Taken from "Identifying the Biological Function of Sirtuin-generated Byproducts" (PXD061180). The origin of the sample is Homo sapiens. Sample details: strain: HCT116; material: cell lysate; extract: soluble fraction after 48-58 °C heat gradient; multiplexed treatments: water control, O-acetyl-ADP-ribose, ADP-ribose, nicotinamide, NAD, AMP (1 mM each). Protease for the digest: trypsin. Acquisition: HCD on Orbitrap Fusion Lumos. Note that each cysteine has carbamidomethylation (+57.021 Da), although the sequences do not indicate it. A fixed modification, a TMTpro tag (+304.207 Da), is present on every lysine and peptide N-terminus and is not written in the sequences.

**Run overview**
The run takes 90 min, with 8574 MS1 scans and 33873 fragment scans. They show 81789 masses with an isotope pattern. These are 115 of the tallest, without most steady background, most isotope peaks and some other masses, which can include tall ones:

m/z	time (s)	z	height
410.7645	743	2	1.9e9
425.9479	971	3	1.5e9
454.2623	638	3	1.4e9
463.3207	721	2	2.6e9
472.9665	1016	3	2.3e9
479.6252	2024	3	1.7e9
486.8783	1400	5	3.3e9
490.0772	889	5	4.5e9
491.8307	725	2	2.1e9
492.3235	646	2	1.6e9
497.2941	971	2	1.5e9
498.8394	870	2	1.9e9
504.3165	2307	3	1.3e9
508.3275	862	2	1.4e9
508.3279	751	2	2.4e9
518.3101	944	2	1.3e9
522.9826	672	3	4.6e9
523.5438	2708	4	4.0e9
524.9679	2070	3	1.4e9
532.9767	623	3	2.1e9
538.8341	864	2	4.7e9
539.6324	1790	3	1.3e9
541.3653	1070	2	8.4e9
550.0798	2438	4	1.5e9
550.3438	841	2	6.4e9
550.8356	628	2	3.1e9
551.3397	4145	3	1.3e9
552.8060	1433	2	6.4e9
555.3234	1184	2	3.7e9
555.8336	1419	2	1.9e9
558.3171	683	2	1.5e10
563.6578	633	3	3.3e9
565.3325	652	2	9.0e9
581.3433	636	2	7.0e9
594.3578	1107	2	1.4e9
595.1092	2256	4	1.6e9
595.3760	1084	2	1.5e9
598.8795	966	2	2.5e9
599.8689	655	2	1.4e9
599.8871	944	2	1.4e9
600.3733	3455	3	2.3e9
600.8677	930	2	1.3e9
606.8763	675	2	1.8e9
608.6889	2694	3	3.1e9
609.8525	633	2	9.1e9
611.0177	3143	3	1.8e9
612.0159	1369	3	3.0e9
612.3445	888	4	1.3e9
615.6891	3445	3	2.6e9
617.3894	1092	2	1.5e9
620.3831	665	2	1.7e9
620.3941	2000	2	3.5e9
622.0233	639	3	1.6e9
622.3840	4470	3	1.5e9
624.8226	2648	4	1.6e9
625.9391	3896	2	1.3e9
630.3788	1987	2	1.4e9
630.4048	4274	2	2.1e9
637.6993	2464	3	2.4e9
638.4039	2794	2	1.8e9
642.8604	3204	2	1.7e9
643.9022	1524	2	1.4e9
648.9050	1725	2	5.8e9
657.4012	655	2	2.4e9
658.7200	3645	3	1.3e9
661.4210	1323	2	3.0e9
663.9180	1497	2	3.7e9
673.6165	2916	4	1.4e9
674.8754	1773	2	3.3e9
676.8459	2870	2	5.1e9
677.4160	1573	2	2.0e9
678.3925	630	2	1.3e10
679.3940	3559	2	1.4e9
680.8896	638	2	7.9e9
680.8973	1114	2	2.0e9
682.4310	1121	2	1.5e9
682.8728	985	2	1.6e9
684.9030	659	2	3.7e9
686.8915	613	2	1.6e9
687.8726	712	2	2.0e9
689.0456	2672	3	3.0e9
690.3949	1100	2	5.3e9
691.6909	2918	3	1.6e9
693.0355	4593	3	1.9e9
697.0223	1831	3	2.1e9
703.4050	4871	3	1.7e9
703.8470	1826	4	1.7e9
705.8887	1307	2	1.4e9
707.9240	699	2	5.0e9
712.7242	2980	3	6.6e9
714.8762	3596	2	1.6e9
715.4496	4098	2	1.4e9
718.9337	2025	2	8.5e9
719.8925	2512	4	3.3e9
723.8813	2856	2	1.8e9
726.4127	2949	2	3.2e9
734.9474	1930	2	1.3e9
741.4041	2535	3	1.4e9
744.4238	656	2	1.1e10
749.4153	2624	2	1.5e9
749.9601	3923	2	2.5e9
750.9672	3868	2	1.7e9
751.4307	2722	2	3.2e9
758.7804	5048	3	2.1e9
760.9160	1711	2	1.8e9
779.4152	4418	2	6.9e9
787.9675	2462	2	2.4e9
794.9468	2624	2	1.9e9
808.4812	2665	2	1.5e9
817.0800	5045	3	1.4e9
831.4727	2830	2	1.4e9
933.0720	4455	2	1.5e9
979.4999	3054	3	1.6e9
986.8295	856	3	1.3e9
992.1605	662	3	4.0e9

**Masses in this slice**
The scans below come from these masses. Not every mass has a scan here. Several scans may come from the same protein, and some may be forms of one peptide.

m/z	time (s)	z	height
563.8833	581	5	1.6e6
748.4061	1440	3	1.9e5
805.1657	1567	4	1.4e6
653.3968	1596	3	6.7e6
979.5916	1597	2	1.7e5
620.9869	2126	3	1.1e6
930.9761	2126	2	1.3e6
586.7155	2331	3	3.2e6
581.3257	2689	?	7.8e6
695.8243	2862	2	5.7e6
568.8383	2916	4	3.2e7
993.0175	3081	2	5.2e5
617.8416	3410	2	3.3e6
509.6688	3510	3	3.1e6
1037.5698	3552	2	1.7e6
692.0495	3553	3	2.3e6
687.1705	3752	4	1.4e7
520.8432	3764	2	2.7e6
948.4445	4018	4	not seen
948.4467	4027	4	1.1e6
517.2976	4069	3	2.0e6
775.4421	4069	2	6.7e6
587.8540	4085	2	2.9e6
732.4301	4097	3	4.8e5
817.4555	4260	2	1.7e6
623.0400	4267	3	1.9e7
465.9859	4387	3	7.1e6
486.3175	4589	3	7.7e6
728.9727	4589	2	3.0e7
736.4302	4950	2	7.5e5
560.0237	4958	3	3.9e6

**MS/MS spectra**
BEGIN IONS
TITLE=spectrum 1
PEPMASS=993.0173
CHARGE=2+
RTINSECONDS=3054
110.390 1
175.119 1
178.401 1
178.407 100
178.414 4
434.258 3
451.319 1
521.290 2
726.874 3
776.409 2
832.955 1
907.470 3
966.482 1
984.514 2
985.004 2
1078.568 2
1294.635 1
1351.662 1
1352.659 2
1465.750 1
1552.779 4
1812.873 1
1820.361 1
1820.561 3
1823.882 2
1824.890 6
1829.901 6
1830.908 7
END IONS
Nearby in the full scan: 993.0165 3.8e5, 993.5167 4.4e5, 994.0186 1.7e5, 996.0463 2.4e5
Suggested sequence: ESIGSELGNSFASNIR, fairly confident
Matched peaks: 434.258 is b1+ | 907.470 is b6+ | 1078.568 is y10+ | 521.290 is b2+ | 776.409 is y7-H2O+ | 1351.662 is y13+ | 175.119 is y1+ | 1294.635 is y12+

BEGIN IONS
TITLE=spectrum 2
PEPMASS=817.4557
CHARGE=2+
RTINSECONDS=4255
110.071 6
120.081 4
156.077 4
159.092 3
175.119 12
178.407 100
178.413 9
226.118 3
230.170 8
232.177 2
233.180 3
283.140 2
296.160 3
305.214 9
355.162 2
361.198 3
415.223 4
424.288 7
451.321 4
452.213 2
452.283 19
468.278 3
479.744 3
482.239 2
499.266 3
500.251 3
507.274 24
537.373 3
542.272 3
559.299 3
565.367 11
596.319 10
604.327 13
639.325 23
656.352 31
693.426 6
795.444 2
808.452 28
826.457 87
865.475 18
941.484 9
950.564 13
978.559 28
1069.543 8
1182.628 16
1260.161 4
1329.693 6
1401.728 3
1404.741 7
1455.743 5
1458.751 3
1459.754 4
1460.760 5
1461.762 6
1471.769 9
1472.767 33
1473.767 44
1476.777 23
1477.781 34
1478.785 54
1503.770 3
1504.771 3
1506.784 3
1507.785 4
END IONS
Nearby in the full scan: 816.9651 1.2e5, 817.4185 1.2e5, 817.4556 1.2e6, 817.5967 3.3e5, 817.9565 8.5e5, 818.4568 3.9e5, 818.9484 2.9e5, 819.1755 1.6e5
Suggested sequence: FLQDGLPPTWR, confident
Matched peaks: 826.457 is y7+ | 656.352 is y5+ | 808.452 is b4+ | 978.559 is b6+ | 639.325 is y5-NH3+ | 452.283 is b1+ | 865.475 is b5+ | 1182.628 is y10+ | 950.564 is a6+ | 175.119 is y1+ | 565.367 is b2+ | 941.484 is y8+ | 305.214 is whole tag | 1069.543 is y9+ | 424.288 is a1+ | 693.426 is b3+ | 120.081 is F immonium | 361.198 is y2+ | 542.272 is y4-NH3+ | 559.299 is y4+ | 159.092 is W immonium | 296.160 is internal PPT | 537.373 is a2+ | 482.239 is internal PPTW

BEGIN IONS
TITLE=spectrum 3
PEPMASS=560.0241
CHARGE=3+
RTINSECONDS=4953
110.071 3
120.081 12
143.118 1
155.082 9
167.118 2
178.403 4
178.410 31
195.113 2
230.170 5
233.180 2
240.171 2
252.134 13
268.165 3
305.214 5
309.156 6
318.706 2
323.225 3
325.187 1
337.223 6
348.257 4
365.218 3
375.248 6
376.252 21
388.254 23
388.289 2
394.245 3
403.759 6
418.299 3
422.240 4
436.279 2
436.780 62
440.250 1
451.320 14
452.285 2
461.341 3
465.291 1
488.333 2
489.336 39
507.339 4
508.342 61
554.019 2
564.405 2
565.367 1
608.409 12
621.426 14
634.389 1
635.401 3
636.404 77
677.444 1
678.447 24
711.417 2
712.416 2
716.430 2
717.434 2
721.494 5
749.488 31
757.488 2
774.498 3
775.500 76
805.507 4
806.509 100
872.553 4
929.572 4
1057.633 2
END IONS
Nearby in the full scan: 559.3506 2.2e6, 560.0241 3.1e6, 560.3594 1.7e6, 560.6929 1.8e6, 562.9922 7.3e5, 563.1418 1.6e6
Suggested sequence: ALFLGPPGLGK, confident
Matched peaks: 806.509 is b5+ | 636.404 is b3+ | 775.500 is y5+ | 436.780 is y6++ | 508.342 is y2+ | 489.336 is b2+ | 749.488 is b4+ | 678.447 is y4+ | 388.254 is y5++ | 376.252 is b1+ | 621.426 is y3+ | 451.320 is y1+ | 252.134 is internal GPP | 608.409 is a3+ | 120.081 is F immonium | 155.082 is internal GP | 309.156 is internal GPPG | 305.214 is whole tag | 721.494 is a4+ | 929.572 is y7+ | 872.553 is y6+ | 422.240 is internal PPGLG | 348.257 is a1+ | 365.218 is internal LGPP | 461.341 is a2+ | 268.165 is internal LGP | 195.113 is internal PP | 1057.633 is b8+ | 167.118 is internal PP-CO | 554.019 is precursor-H2O+++ | 465.291 is y7++ | 325.187 is internal PGLG

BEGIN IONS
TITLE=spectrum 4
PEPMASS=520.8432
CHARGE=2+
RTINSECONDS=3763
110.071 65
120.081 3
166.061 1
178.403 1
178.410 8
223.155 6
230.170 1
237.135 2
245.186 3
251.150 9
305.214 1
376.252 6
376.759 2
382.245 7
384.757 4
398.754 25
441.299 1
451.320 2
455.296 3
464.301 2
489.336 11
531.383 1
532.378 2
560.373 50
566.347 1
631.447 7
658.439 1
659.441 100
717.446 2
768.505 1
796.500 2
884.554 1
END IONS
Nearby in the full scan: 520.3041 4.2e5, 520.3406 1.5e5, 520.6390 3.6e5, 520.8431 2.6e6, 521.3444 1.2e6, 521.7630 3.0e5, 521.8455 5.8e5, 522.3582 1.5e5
Suggested sequence: ALAVHLL, confident
Matched peaks: 659.441 is b4+ | 110.071 is H immonium | 560.373 is b3+ | 398.754 is b5++ | 489.336 is b2+ | 251.150 is internal HL | 382.245 is y3+ | 631.447 is a4+ | 376.252 is b1+ | 223.155 is internal HL-CO | 245.186 is y2+ | 455.296 is b6++ | 796.500 is b5+ | 532.378 is a3+ | 237.135 is internal VH | 305.214 is whole tag | 768.505 is a5+

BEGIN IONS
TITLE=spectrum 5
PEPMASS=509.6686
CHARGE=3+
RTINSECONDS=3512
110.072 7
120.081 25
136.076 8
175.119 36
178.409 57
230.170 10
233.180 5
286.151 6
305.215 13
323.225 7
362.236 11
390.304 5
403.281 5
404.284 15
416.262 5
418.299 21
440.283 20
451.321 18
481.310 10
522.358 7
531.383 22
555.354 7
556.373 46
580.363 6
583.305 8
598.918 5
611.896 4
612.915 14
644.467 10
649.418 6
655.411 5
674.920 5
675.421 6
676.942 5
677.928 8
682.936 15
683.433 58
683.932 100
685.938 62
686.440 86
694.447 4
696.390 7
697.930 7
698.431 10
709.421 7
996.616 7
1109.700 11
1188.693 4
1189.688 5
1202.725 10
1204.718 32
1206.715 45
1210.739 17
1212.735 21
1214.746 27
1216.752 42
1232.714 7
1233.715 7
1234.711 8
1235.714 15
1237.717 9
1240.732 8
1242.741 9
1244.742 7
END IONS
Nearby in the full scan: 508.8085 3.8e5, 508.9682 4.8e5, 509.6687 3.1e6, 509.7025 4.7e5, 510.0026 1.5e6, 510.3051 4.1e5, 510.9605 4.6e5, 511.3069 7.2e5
Suggested sequence: ILIFEKR, doubtful
Matched peaks: 175.119 is y1+ | 120.081 is F immonium | 531.383 is b2+ | 418.299 is b1+ | 305.215 is whole tag | 1109.700 is y6+ | 644.467 is b3+ | 555.354 is y6++ | 996.616 is y5+ | 390.304 is a1+ | 676.942 is b6++

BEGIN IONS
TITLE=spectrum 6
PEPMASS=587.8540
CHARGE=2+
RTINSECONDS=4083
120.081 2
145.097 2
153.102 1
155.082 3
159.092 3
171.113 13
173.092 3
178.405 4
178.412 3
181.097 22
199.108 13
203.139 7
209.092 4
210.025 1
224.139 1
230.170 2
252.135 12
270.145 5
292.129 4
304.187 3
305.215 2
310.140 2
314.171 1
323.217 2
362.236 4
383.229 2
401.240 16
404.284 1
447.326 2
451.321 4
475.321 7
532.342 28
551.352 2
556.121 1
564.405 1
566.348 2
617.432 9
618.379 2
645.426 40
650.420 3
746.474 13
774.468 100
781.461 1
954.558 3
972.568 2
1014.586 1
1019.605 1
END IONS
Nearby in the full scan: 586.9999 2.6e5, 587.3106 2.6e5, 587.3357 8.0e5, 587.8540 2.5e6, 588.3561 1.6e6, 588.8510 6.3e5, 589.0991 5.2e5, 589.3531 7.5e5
Suggested sequence: GLGLEPTAL, confident
Matched peaks: 774.468 is b5+ | 645.426 is b4+ | 532.342 is b3+ | 181.097 is internal PT-H2O | 401.240 is y4+ | 746.474 is a5+ | 199.108 is internal PT | 171.113 is internal LG | 252.135 is internal PTA-H2O | 617.432 is a4+ | 203.139 is y2+ | 475.321 is b2+ | 270.145 is internal PTA | 362.236 is b1+ | 173.092 is internal TA | 954.558 is b7-H2O+ | 155.082 is internal TA-H2O | 304.187 is y3+ | 972.568 is b7+ | 383.229 is y4-H2O+ | 305.215 is whole tag | 145.097 is internal TA-CO | 447.326 is a2+

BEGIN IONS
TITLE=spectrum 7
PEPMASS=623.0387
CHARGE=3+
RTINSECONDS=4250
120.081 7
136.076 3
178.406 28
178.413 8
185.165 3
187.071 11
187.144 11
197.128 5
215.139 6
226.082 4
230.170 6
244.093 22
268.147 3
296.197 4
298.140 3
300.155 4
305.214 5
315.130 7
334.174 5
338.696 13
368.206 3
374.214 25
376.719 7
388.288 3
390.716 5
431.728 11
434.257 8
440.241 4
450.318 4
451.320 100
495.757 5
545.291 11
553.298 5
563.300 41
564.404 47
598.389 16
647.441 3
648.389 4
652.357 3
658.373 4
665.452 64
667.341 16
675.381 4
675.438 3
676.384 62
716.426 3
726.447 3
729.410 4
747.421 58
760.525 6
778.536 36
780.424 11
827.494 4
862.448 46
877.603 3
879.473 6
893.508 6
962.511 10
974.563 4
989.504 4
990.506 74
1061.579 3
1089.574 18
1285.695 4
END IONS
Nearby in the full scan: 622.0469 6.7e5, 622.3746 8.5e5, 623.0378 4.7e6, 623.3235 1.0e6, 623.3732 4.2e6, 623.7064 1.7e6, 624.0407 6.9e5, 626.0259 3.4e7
Suggested sequence: EELADQVLTLK, confident
Matched peaks: 451.320 is y1+ | 990.506 is b6+ | 665.452 is y3+ | 676.384 is b3+ | 747.421 is b4+ | 564.404 is y2+ | 862.448 is b5+ | 563.300 is b2+ | 778.536 is y4+ | 244.093 is internal DQ | 1089.574 is b7+ | 187.071 is internal AD | 187.144 is internal LT-CO | 545.291 is b2-H2O+ | 962.511 is a6+ | 434.257 is b1+ | 315.130 is internal ADQ | 215.139 is internal LT | 760.525 is y4-H2O+ | 305.214 is whole tag | 197.128 is internal LT-H2O | 658.373 is b3-H2O+ | 300.155 is internal LAD | 729.410 is b4-H2O+ | 648.389 is a3+ | 1285.695 is b9-H2O+ | 877.603 is y5+ | 1061.579 is a7+ | 647.441 is y3-H2O+

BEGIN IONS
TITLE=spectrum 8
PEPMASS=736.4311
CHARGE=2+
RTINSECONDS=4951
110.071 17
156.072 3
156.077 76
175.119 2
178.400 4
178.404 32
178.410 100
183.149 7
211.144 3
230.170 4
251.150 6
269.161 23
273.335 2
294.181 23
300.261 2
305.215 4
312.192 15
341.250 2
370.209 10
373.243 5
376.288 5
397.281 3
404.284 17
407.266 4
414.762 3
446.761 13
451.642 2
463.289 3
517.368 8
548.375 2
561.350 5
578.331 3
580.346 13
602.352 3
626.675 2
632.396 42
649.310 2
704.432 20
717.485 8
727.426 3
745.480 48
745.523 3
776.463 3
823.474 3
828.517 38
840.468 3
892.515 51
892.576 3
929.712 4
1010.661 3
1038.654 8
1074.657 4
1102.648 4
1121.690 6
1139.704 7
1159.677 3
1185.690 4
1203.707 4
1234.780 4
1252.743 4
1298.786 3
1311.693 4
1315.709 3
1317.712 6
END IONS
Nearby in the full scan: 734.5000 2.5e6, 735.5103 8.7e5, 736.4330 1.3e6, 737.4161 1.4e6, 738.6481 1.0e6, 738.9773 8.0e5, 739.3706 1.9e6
Suggested sequence: VLDIM(+15.99)PLTLH, confident
Matched peaks: 156.077 is y1+ | 892.515 is b5+ | 745.480 is b4+ | 632.396 is b3+ | 828.517 is b5-CH4SO+ | 294.181 is internal PLT-H2O | 269.161 is y2+ | 704.432 is precursor-CH4SO++ | 110.071 is H immonium | 404.284 is b1+ | 312.192 is internal PLT | 580.346 is y5+ | 370.209 is y3+ | 517.368 is b2+ | 1038.654 is b7-CH4SO+ | 717.485 is a4+ | 183.149 is internal PL-CO | 1139.704 is b8-CH4SO+ | 251.150 is y2-H2O+ | 376.288 is a1+ | 1185.690 is b8-H2O+ | 1102.648 is b7+ | 1074.657 is a7+ | 305.215 is whole tag | 1203.707 is b8+ | 211.144 is internal PL | 727.426 is precursor-H2O++ | 776.463 is y7-CH4SO+ | 840.468 is y7+

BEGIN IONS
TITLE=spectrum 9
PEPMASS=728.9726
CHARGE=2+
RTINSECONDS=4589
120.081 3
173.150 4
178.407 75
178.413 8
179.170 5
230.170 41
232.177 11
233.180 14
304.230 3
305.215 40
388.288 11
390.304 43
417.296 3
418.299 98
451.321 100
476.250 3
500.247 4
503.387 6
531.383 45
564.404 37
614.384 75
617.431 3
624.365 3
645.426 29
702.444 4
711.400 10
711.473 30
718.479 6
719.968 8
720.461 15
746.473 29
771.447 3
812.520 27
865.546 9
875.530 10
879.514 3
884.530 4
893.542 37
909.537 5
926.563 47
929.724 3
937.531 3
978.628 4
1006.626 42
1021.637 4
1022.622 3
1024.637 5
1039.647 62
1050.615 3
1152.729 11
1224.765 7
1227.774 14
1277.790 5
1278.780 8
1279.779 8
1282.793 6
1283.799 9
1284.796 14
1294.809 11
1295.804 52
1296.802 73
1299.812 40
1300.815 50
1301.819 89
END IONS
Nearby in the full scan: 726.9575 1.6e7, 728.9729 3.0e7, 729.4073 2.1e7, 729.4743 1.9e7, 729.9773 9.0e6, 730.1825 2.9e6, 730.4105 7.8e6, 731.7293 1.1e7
Suggested sequence: IINTFLK, confident
Matched peaks: 451.321 is y1+ | 418.299 is b1+ | 1039.647 is y6+ | 926.563 is y5+ | 531.383 is b2+ | 390.304 is a1+ | 1006.626 is b6+ | 305.215 is whole tag | 564.404 is y2+ | 893.542 is b5+ | 711.473 is y3+ | 645.426 is b3+ | 746.473 is b4+ | 812.520 is y4+ | 720.461 is precursor-NH3++ | 875.530 is b5-H2O+ | 865.546 is a5+ | 719.968 is precursor-H2O++ | 718.479 is a4+ | 503.387 is a2+ | 909.537 is y5-NH3+ | 978.628 is a6+ | 1021.637 is y6-H2O+ | 120.081 is F immonium | 476.250 is internal INTF | 617.431 is a3+ | 1022.622 is y6-NH3+

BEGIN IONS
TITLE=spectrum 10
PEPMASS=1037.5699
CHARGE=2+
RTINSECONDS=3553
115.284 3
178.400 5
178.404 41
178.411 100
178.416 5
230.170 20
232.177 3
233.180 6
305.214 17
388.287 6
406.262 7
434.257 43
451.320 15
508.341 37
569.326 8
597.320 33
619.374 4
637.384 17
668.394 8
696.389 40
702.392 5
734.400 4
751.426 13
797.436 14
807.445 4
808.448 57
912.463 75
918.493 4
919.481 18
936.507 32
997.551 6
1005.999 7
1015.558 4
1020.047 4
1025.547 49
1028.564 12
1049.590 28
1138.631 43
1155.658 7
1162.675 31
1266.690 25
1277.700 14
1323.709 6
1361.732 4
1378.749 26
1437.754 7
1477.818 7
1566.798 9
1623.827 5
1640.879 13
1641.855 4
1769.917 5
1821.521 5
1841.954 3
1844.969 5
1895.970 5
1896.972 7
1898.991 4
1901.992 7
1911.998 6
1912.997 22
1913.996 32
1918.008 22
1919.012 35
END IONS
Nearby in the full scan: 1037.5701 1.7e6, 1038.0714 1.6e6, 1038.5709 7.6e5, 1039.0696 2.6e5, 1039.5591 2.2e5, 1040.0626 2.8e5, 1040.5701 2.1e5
Suggested sequence: EYVTDLLQGNEGK, confident
Matched peaks: 912.463 is b5+ | 808.448 is y5+ | 1025.547 is b6+ | 434.257 is b1+ | 1138.631 is b7+ | 696.389 is b3+ | 508.341 is y2+ | 597.320 is b2+ | 936.507 is y6+ | 1162.675 is y8+ | 1049.590 is y7+ | 1378.749 is y10+ | 1266.690 is b8+ | 919.481 is y6-NH3+ | 305.214 is whole tag | 637.384 is y3+ | 451.320 is y1+ | 797.436 is b4+ | 1277.700 is y9+ | 751.426 is y4+ | 1640.879 is y12+ | 1028.564 is precursor-H2O++ | 1566.798 is b11+ | 569.326 is a2+ | 668.394 is a3+ | 406.262 is a1+ | 1437.754 is b10+ | 1477.818 is y11+ | 1323.709 is b9+ | 997.551 is a6+ | 1623.827 is b12+ | 918.493 is y6-H2O+ | 1361.732 is y10-NH3+ | 619.374 is y3-H2O+ | 734.400 is y4-NH3+

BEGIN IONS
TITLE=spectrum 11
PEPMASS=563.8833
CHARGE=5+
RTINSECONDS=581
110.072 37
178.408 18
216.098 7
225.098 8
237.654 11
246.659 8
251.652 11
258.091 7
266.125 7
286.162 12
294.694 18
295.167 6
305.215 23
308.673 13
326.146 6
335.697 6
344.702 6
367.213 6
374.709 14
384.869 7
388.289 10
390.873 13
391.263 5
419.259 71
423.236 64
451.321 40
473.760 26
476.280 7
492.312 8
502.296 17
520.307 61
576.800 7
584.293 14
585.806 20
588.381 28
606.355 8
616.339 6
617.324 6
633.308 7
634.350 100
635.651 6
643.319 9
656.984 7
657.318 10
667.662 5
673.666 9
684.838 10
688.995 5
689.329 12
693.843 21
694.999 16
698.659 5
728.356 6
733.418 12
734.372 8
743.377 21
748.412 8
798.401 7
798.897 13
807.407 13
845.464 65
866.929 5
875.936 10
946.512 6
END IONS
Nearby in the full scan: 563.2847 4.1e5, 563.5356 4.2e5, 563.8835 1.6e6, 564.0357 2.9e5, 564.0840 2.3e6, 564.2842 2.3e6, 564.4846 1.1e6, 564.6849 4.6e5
Suggested sequence: NTNVNAM(+15.99)HQVTDSHTPCHK, confident
Matched peaks: 634.350 is b3+ | 419.259 is b1+ | 845.464 is y4+ | 423.236 is y4++ | 520.307 is b2+ | 451.321 is y1+ | 110.072 is H immonium | 588.381 is y2+ | 473.760 is y5++ | 305.215 is whole tag | 693.843 is y9++ | 743.377 is y10++ | 585.806 is y7++ | 294.694 is y2++ | 502.296 is b2-H2O+ | 694.999 is y15+++ | 374.709 is y3++ | 584.293 is y12+++ | 807.407 is y11++ | 798.897 is y11-NH3++ | 390.873 is y7+++ | 733.418 is b4+ | 657.318 is b9-NH3++ | 875.936 is y12++ | 684.838 is y9-H2O++ | 643.319 is y8++ | 225.098 is internal SH | 606.355 is a3+ | 492.312 is a2+ | 748.412 is y3+ | 734.372 is y10-H2O++ | 633.308 is y13+++ | 656.984 is y14+++ | 258.091 is internal PC | 798.401 is y11-H2O++ | 266.125 is internal HQ | 576.800 is y7-H2O++ | 216.098 is internal TN | 946.512 is y5+ | 326.146 is internal SHT | 616.339 is b3-H2O+ | 617.324 is b3-NH3+ | 391.263 is a1+

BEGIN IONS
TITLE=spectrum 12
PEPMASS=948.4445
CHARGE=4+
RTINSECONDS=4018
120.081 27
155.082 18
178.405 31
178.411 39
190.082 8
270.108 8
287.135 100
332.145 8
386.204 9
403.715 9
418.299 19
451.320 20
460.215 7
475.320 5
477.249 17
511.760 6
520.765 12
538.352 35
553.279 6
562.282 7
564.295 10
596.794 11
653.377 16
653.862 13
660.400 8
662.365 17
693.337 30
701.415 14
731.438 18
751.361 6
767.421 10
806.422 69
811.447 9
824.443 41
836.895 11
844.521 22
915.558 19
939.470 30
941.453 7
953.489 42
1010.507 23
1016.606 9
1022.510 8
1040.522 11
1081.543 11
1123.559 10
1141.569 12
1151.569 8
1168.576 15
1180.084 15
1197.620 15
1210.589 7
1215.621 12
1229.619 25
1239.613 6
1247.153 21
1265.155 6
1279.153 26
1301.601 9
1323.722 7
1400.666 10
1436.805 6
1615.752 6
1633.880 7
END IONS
Suggested sequence: GSDELFSTCVTNGPFIM(+15.99)SSNSASAAN(+0.98)GNDSK, fairly confident
Matched peaks: 806.422 is b5+ | 953.489 is b6+ | 824.443 is y5+ | 538.352 is y2+ | 693.337 is b4+ | 939.470 is y6+ | 120.081 is F immonium | 1010.507 is y7+ | 451.320 is y1+ | 155.082 is internal GP | 653.377 is y3+ | 1168.576 is y9+ | 1141.569 is b8+ | 1040.522 is b7+ | 1081.543 is y8+ | 1123.559 is b8-H2O+ | 1400.666 is b10+ | 564.295 is b3+ | 767.421 is y4+ | 1301.601 is b9+ | 1022.510 is b7-H2O+ | 1615.752 is b12+ | 1239.613 is y10+

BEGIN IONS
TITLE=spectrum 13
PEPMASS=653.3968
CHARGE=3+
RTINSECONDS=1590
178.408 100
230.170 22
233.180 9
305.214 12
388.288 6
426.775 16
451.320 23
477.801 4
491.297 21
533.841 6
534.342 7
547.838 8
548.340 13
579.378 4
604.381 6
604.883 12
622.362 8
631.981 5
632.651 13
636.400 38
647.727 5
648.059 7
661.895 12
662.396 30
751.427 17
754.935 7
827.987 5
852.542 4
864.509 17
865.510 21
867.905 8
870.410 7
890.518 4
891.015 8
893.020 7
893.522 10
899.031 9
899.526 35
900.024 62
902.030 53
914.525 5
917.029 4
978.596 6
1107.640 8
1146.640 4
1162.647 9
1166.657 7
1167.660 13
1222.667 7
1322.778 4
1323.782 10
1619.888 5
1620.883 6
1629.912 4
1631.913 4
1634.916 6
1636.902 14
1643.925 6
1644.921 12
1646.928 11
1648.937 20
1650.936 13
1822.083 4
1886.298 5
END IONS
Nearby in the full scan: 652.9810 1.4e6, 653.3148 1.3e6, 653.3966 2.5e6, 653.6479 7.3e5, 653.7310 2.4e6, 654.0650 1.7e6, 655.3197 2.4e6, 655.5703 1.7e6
Suggested sequence: KDEILDGQK, confident
Matched peaks: 636.400 is y3+ | 451.320 is y1+ | 491.297 is b3++ | 864.509 is y5+ | 751.427 is y4+ | 426.775 is b2++ | 661.895 is b6++ | 305.214 is whole tag | 547.838 is b4++ | 648.059 is precursor-NH3+++ isotope | 604.381 is b5++ | 647.727 is precursor-NH3+++ | 852.542 is b2+ | 579.378 is y2+ | 1322.778 is b6+

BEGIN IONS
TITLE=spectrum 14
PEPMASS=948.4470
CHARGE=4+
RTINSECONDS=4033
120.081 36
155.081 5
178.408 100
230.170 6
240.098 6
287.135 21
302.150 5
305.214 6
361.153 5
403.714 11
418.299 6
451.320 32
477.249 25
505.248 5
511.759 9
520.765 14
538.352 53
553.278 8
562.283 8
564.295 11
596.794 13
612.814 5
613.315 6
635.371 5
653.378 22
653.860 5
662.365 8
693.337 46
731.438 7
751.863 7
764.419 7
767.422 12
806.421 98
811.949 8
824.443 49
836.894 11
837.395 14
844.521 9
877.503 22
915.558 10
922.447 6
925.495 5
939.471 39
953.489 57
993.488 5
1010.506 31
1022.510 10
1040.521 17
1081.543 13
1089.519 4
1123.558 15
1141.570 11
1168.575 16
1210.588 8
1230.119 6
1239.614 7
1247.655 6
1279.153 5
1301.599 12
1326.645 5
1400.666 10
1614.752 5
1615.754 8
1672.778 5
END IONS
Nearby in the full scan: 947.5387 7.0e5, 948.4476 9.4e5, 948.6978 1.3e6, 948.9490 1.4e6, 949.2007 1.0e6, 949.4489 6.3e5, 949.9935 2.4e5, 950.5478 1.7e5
Same precursor as scan 12 and at about the same time. Shared peaks include that scan's y3+, y4+, y5+, y6+, y7+, y8+, y9+ and y10+.
Suggested sequence: GSDELFSTCVTNGPFIM(+15.99)SSNSASAAN(+0.98)GNDSK, fairly confident
Matched peaks: 806.421 is b5+ | 953.489 is b6+ | 538.352 is y2+ | 824.443 is y5+ | 693.337 is b4+ | 939.471 is y6+ | 120.081 is F immonium | 451.320 is y1+ | 1010.506 is y7+ | 653.378 is y3+ | 1040.521 is b7+ | 1168.575 is y9+ | 1123.558 is b8-H2O+ | 1081.543 is y8+ | 767.422 is y4+ | 1301.599 is b9+ | 564.295 is b3+ | 1141.570 is b8+ | 1022.510 is b7-H2O+ | 1400.666 is b10+ | 1615.754 is b12+ | 1239.614 is y10+ | 922.447 is y6-NH3+ | 305.214 is whole tag | 361.153 is internal TCV | 155.081 is internal GP | 505.248 is internal PFIM(+15.99) | 1614.752 is y14+ | 925.495 is a6+ | 1672.778 is b13+ | 302.150 is internal GPF | 635.371 is y3-H2O+ | 993.488 is y7-NH3+ | 1326.645 is y11+

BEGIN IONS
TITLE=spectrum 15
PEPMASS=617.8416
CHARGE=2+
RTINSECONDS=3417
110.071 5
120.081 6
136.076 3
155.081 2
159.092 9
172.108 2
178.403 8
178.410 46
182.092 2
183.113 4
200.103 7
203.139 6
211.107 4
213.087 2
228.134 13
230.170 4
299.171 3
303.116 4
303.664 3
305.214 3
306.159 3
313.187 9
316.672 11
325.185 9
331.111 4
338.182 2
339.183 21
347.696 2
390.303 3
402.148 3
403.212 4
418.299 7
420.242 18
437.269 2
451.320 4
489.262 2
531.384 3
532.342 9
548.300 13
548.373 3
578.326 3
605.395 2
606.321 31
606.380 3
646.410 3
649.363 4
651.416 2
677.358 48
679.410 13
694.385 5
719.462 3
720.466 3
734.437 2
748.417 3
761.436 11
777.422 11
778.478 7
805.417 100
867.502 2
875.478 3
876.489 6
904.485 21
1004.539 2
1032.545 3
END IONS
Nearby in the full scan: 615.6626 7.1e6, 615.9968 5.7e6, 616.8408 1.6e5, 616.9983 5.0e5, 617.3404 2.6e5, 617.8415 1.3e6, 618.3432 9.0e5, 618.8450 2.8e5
Suggested sequence: DWAQVQAL, confident
Matched peaks: 805.417 is b4+ | 677.358 is b3+ | 606.321 is b2+ | 904.485 is b5+ | 420.242 is b1+ | 228.134 is internal QV | 777.422 is a4+ | 313.187 is y3-H2O+ | 159.092 is W immonium | 200.103 is internal AQ | 203.139 is y2+ | 876.489 is a5+ | 649.363 is a3+ | 1032.545 is b6+ | 305.214 is whole tag | 578.326 is a2+ | 299.171 is internal AQV | 172.108 is internal AQ-CO

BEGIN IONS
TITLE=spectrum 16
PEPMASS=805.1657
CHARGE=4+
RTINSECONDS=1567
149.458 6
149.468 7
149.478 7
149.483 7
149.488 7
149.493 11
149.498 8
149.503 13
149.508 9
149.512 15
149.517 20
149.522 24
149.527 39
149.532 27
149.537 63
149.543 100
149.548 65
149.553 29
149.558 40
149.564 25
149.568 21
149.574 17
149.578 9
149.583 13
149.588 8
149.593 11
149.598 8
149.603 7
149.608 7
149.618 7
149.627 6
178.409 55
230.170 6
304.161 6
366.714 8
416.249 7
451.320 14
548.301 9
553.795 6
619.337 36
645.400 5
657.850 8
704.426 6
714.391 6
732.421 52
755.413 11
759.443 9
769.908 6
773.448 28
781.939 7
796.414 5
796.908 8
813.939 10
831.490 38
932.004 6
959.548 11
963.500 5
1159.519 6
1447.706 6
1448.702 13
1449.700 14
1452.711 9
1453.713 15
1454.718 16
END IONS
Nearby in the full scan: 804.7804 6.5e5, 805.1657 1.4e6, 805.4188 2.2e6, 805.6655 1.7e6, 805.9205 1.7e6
Suggested sequence: ENALVQM(+15.99)ADGNQAQLAM(+15.99)SHLNGHK, confident
Matched peaks: 732.421 is b4+ | 831.490 is b5+ | 619.337 is b3+ | 451.320 is y1+ | 959.548 is b6+ | 813.939 is y12++ | 759.443 is y4+ | 548.301 is b2+ | 657.850 is y9++ | 781.939 is y12-CH4SO++ | 769.908 is y11-NH3++ | 714.391 is y10++ | 704.426 is a4+ | 645.400 is y3+ | 963.500 is y15++

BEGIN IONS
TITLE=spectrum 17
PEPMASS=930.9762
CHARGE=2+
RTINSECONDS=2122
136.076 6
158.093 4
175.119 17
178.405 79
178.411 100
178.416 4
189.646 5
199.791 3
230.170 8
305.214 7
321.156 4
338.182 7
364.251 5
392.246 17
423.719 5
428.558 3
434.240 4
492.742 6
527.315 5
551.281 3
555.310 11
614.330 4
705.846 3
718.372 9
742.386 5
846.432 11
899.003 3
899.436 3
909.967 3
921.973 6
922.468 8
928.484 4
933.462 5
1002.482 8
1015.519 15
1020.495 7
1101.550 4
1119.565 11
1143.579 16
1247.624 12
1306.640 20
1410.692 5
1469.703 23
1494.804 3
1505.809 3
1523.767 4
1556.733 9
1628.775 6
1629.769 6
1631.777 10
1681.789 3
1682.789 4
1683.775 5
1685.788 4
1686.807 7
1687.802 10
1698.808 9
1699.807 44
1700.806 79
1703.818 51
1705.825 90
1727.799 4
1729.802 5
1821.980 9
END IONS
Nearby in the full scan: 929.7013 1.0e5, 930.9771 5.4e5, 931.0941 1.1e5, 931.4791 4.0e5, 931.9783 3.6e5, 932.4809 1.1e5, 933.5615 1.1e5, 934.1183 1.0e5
Suggested sequence: SYYQSSVQYLYR, confident
Matched peaks: 1469.703 is y11+ | 1306.640 is y10+ | 392.246 is b1+ | 175.119 is y1+ | 1143.579 is y9+ | 1015.519 is y8+ | 1247.624 is b8+ | 1119.565 is b7+ | 555.310 is b2+ | 846.432 is b4+ | 718.372 is b3+ | 922.468 is precursor-NH3++ | 1002.482 is b6-H2O+ | 1020.495 is b6+ | 338.182 is y2+ | 305.214 is whole tag | 136.076 is Y immonium | 921.973 is precursor-H2O++ | 933.462 is b5+ | 742.386 is y5+ | 1410.692 is b9+ | 364.251 is a1+ | 527.315 is a2+ | 928.484 is y7+ | 614.330 is y4+ | 1523.767 is b10+ | 158.093 is y1-NH3+ | 321.156 is y2-NH3+ | 434.240 is y3-NH3+ | 1101.550 is b7-H2O+

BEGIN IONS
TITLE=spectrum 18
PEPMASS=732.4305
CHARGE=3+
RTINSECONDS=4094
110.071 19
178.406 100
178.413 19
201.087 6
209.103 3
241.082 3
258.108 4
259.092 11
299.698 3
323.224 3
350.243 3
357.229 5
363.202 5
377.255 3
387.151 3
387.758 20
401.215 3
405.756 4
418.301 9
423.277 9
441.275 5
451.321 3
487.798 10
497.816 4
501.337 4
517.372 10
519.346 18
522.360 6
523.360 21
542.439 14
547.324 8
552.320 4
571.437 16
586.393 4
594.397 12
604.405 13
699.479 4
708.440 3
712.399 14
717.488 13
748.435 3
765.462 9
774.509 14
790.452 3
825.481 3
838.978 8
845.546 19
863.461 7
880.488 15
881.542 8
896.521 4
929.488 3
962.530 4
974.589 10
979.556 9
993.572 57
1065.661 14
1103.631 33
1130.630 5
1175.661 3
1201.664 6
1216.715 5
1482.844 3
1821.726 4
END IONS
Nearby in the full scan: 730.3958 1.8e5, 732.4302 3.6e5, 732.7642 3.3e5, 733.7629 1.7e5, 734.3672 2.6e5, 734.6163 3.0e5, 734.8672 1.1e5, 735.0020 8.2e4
Suggested sequence: LTPPPAIAHPALPTIPER, fairly confident
Matched peaks: 993.572 is y9+ | 110.071 is H immonium | 519.346 is b2+ | 712.399 is y6+ | 1065.661 is b8+ | 418.301 is b1+ | 838.978 is y16++ | 881.542 is b6+ | 547.324 is internal PPPAIA | 1201.664 is y11+ | 1130.630 is y10+ | 363.202 is internal PPPA | 896.521 is y8+ | 501.337 is b2-H2O+ | 401.215 is y3+ | 825.481 is y7+ | 1482.844 is y14+ | 790.452 is y15++

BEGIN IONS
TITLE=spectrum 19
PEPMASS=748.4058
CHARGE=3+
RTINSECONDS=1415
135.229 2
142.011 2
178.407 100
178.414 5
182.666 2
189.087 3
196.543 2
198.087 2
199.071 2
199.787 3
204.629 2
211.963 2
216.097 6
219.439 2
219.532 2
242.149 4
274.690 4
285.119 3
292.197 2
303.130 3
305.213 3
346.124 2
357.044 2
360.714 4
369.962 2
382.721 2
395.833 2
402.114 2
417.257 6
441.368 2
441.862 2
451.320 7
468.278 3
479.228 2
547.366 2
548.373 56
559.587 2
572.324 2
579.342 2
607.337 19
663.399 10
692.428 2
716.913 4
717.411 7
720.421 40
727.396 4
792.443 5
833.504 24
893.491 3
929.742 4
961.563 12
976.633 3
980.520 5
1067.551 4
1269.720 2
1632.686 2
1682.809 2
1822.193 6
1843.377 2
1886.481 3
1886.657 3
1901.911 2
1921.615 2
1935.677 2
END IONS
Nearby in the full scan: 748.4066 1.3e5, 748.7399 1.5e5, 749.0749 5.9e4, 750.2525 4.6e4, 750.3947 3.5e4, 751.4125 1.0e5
Suggested sequence: SGSALLQSQSSTEDPK, confident
Matched peaks: 548.373 is y2+ | 720.421 is b5+ | 833.504 is b6+ | 607.337 is b4+ | 961.563 is b7+ | 663.399 is y3+ | 451.320 is y1+ | 216.097 is internal QS | 980.520 is y6+ | 792.443 is y4+ | 1067.551 is y7+ | 242.149 is internal LQ | 274.690 is y2++ | 303.130 is internal SQS | 305.213 is whole tag | 189.087 is internal ST | 285.119 is internal SQS-H2O | 893.491 is y5+ | 692.428 is a5+ | 346.124 is internal TED | 198.087 is internal QS-H2O | 579.342 is a4+

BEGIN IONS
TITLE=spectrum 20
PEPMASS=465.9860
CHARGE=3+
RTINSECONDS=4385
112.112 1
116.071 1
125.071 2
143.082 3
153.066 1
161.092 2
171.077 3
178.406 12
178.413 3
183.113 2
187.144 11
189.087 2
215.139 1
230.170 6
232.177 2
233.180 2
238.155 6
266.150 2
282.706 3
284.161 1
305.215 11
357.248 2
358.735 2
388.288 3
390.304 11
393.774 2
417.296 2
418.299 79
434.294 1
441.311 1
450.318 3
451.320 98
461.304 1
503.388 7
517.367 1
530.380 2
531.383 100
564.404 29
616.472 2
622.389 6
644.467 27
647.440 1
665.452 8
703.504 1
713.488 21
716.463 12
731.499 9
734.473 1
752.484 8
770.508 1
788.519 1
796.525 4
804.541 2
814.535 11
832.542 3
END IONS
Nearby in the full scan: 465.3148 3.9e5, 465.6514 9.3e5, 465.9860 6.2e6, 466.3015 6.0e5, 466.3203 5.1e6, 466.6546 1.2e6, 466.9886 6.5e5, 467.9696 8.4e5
Suggested sequence: LILSTLK, leaning; else LIISTLK, doubtful; else LLISTLK, doubtful; else ILLSTLK, doubtful
Leucine and isoleucine cannot be told apart here.
Matched peaks for the leading candidate: 531.383 is b2+ | 451.320 is y1+ | 418.299 is b1+ | 564.404 is y2+ | 644.467 is b3+ | 713.488 is b4-H2O+ | 814.535 is b5-H2O+ | 390.304 is a1+ | 187.144 is internal TL-CO | 305.215 is whole tag | 731.499 is b4+ | 752.484 is y4+ | 665.452 is y3+ | 503.388 is a2+ | 171.077 is internal ST-H2O | 832.542 is b5+ | 282.706 is y2++ | 616.472 is a3+ | 161.092 is internal ST-CO | 189.087 is internal ST | 734.473 is y4-H2O+ | 215.139 is internal TL | 703.504 is a4+ | 434.294 is y1-NH3+ | 647.440 is y3-H2O+

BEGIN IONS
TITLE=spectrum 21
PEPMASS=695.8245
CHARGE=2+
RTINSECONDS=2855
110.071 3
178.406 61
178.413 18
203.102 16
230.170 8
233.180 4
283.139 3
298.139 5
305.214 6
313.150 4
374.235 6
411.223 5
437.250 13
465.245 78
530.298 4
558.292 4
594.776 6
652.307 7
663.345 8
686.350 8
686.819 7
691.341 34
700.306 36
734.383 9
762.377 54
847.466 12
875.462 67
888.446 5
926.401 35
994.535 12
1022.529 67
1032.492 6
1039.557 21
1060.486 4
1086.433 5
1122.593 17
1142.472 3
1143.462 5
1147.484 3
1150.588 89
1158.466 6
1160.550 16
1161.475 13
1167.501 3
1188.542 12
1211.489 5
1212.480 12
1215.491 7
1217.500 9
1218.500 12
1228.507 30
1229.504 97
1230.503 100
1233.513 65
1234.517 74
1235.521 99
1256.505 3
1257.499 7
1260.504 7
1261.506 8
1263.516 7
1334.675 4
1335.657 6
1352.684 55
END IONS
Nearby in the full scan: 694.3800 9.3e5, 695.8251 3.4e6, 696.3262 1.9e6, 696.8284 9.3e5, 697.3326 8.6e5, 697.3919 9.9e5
Suggested sequence: unidentified

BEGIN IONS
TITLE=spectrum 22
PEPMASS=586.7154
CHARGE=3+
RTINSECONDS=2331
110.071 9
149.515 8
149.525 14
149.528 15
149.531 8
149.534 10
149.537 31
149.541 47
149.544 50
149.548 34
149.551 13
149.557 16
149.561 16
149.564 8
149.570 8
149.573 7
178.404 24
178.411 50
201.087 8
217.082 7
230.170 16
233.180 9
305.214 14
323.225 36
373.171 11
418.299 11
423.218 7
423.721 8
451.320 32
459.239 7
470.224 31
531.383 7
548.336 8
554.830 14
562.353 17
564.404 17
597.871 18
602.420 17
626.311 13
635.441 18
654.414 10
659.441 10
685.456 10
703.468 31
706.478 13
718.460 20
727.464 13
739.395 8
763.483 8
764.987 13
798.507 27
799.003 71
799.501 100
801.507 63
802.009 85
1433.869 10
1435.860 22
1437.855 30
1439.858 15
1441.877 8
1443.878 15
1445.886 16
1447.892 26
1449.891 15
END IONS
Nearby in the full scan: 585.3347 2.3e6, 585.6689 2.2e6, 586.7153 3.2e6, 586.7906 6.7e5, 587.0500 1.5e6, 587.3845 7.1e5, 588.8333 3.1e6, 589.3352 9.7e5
Suggested sequence: SGLEKAIK, leaning
Matched peaks: 451.320 is y1+ | 635.441 is y3+ | 597.871 is b6++ | 564.404 is y2+ | 562.353 is b3+ | 305.214 is whole tag | 654.414 is b7++

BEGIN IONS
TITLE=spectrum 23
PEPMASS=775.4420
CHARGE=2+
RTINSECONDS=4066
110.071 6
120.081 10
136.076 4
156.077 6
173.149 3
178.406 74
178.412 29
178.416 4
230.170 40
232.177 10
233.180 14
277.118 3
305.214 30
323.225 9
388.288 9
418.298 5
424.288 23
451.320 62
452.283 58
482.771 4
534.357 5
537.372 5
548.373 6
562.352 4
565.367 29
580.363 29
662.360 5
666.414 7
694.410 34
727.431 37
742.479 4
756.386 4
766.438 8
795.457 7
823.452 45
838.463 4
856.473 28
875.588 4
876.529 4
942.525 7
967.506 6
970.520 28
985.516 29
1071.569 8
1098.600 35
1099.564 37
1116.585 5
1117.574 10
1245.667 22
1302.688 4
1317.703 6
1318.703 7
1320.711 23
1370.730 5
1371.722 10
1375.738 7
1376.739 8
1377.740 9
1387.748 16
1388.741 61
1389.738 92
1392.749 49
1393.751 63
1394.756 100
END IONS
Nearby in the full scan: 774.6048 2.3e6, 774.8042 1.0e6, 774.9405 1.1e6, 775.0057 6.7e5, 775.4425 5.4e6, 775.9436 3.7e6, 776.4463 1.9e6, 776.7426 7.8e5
Suggested sequence: FLEEFEK, confident
Matched peaks: 451.320 is y1+ | 452.283 is b1+ | 823.452 is b4+ | 727.431 is y3+ | 1099.564 is b6+ | 1098.600 is y6+ | 694.410 is b3+ | 305.214 is whole tag | 580.363 is y2+ | 565.367 is b2+ | 985.516 is y5+ | 856.473 is y4+ | 970.520 is b5+ | 424.288 is a1+ | 120.081 is F immonium | 766.438 is precursor-H2O++ | 1071.569 is a6+ | 942.525 is a5+ | 795.457 is a4+ | 666.414 is a3+ | 967.506 is y5-H2O+ | 537.372 is a2+ | 838.463 is y4-H2O+ | 562.352 is y2-H2O+

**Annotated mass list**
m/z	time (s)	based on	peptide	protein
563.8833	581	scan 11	NTNVNAM(+15.99)HQVTDSHTPCHK	URI1
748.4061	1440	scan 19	SGSALLQSQSSTEDPK	RNF20
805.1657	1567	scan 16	ENALVQM(+15.99)ADGNQAQLAM(+15.99)SHLNGHK	PTBP1
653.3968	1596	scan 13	KDEILDGQK	TRIP4
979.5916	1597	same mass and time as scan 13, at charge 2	KDEILDGQK	TRIP4
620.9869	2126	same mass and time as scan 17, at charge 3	SYYQSSVQYLYR	DNAAF5
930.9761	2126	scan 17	SYYQSSVQYLYR	DNAAF5
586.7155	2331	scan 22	SGLEKAIK (uncertain)	TRIP4, if the peptide is right
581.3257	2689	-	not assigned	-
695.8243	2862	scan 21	not assigned	-
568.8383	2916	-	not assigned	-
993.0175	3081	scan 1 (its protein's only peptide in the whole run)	ESIGSELGNSFASNIR	ZMYM4 (rests on one peptide)
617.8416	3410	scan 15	DWAQVQAL	IRGQ
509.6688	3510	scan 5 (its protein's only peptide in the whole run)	ILIFEKR (only a guess)	GCSAM, if the peptide is right (rests on one peptide)
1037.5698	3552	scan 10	EYVTDLLQGNEGK	TRIP4
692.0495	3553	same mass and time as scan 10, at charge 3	EYVTDLLQGNEGK	TRIP4
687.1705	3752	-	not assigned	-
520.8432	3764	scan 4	ALAVHLL	DNAAF5 (or a close relative)
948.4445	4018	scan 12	GSDELFSTCVTNGPFIM(+15.99)SSNSASAAN(+0.98)GNDSK	PTBP1
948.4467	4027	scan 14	GSDELFSTCVTNGPFIM(+15.99)SSNSASAAN(+0.98)GNDSK	PTBP1
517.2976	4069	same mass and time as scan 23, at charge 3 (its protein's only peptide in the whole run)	FLEEFEK	RAPGEF6 (rests on one peptide)
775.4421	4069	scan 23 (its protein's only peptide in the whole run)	FLEEFEK	RAPGEF6 (rests on one peptide)
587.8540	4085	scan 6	GLGLEPTAL	IRGQ
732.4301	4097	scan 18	LTPPPAIAHPALPTIPER	URI1
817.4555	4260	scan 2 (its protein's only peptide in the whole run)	FLQDGLPPTWR	MED27 (rests on one peptide)
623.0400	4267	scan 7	EELADQVLTLK	RNF20
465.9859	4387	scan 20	LILSTLK (I or L uncertain)	DNAAF5 (or a close relative)
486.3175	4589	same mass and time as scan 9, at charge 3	IINTFLK	DNAAF5
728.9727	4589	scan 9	IINTFLK	DNAAF5
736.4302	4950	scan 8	VLDIM(+15.99)PLTLH	DDX24
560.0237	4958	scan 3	ALFLGPPGLGK	IRGQ

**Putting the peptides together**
- Scans 3, 6 and 15: 3 peptides of Immunity-related GTPase family Q protein (IRGQ, Q8WZA9). These scans cover residues 10-20, 312-319 and 519-527 of its 623 residues.
- Scans 4, 9, 17 and 20: 4 peptides of Dynein axonemal assembly factor 5 (DNAAF5, Q86Y56). These scans cover residues 94-100, 439-445, 724-730 and 781-792 of its 855 residues. 2 of the peptides could also come from a close relative.
- Scans 7 and 19: 2 peptides of E3 ubiquitin-protein ligase BRE1A (RNF20, Q5VTR2). These scans cover residues 515-530 and 782-792 of its 975 residues.
- Scans 10 and 13: 2 peptides of Activating signal cointegrator 1 (TRIP4, Q15650). These scans cover residues 47-59 and 89-97 of its 581 residues. Scan 22 may belong here too.
- Scans 11 and 18: 2 peptides of Unconventional prefoldin RPB5 interactor 1 (URI1, O94763). These scans cover residues 252-270 and 491-508 of its 535 residues.
- Scans 12, 14 and 16: 2 peptides of Polypyrimidine tract-binding protein 1 (PTBP1, P26599). These scans cover residues 15-45 and 401-424 of its 557 residues.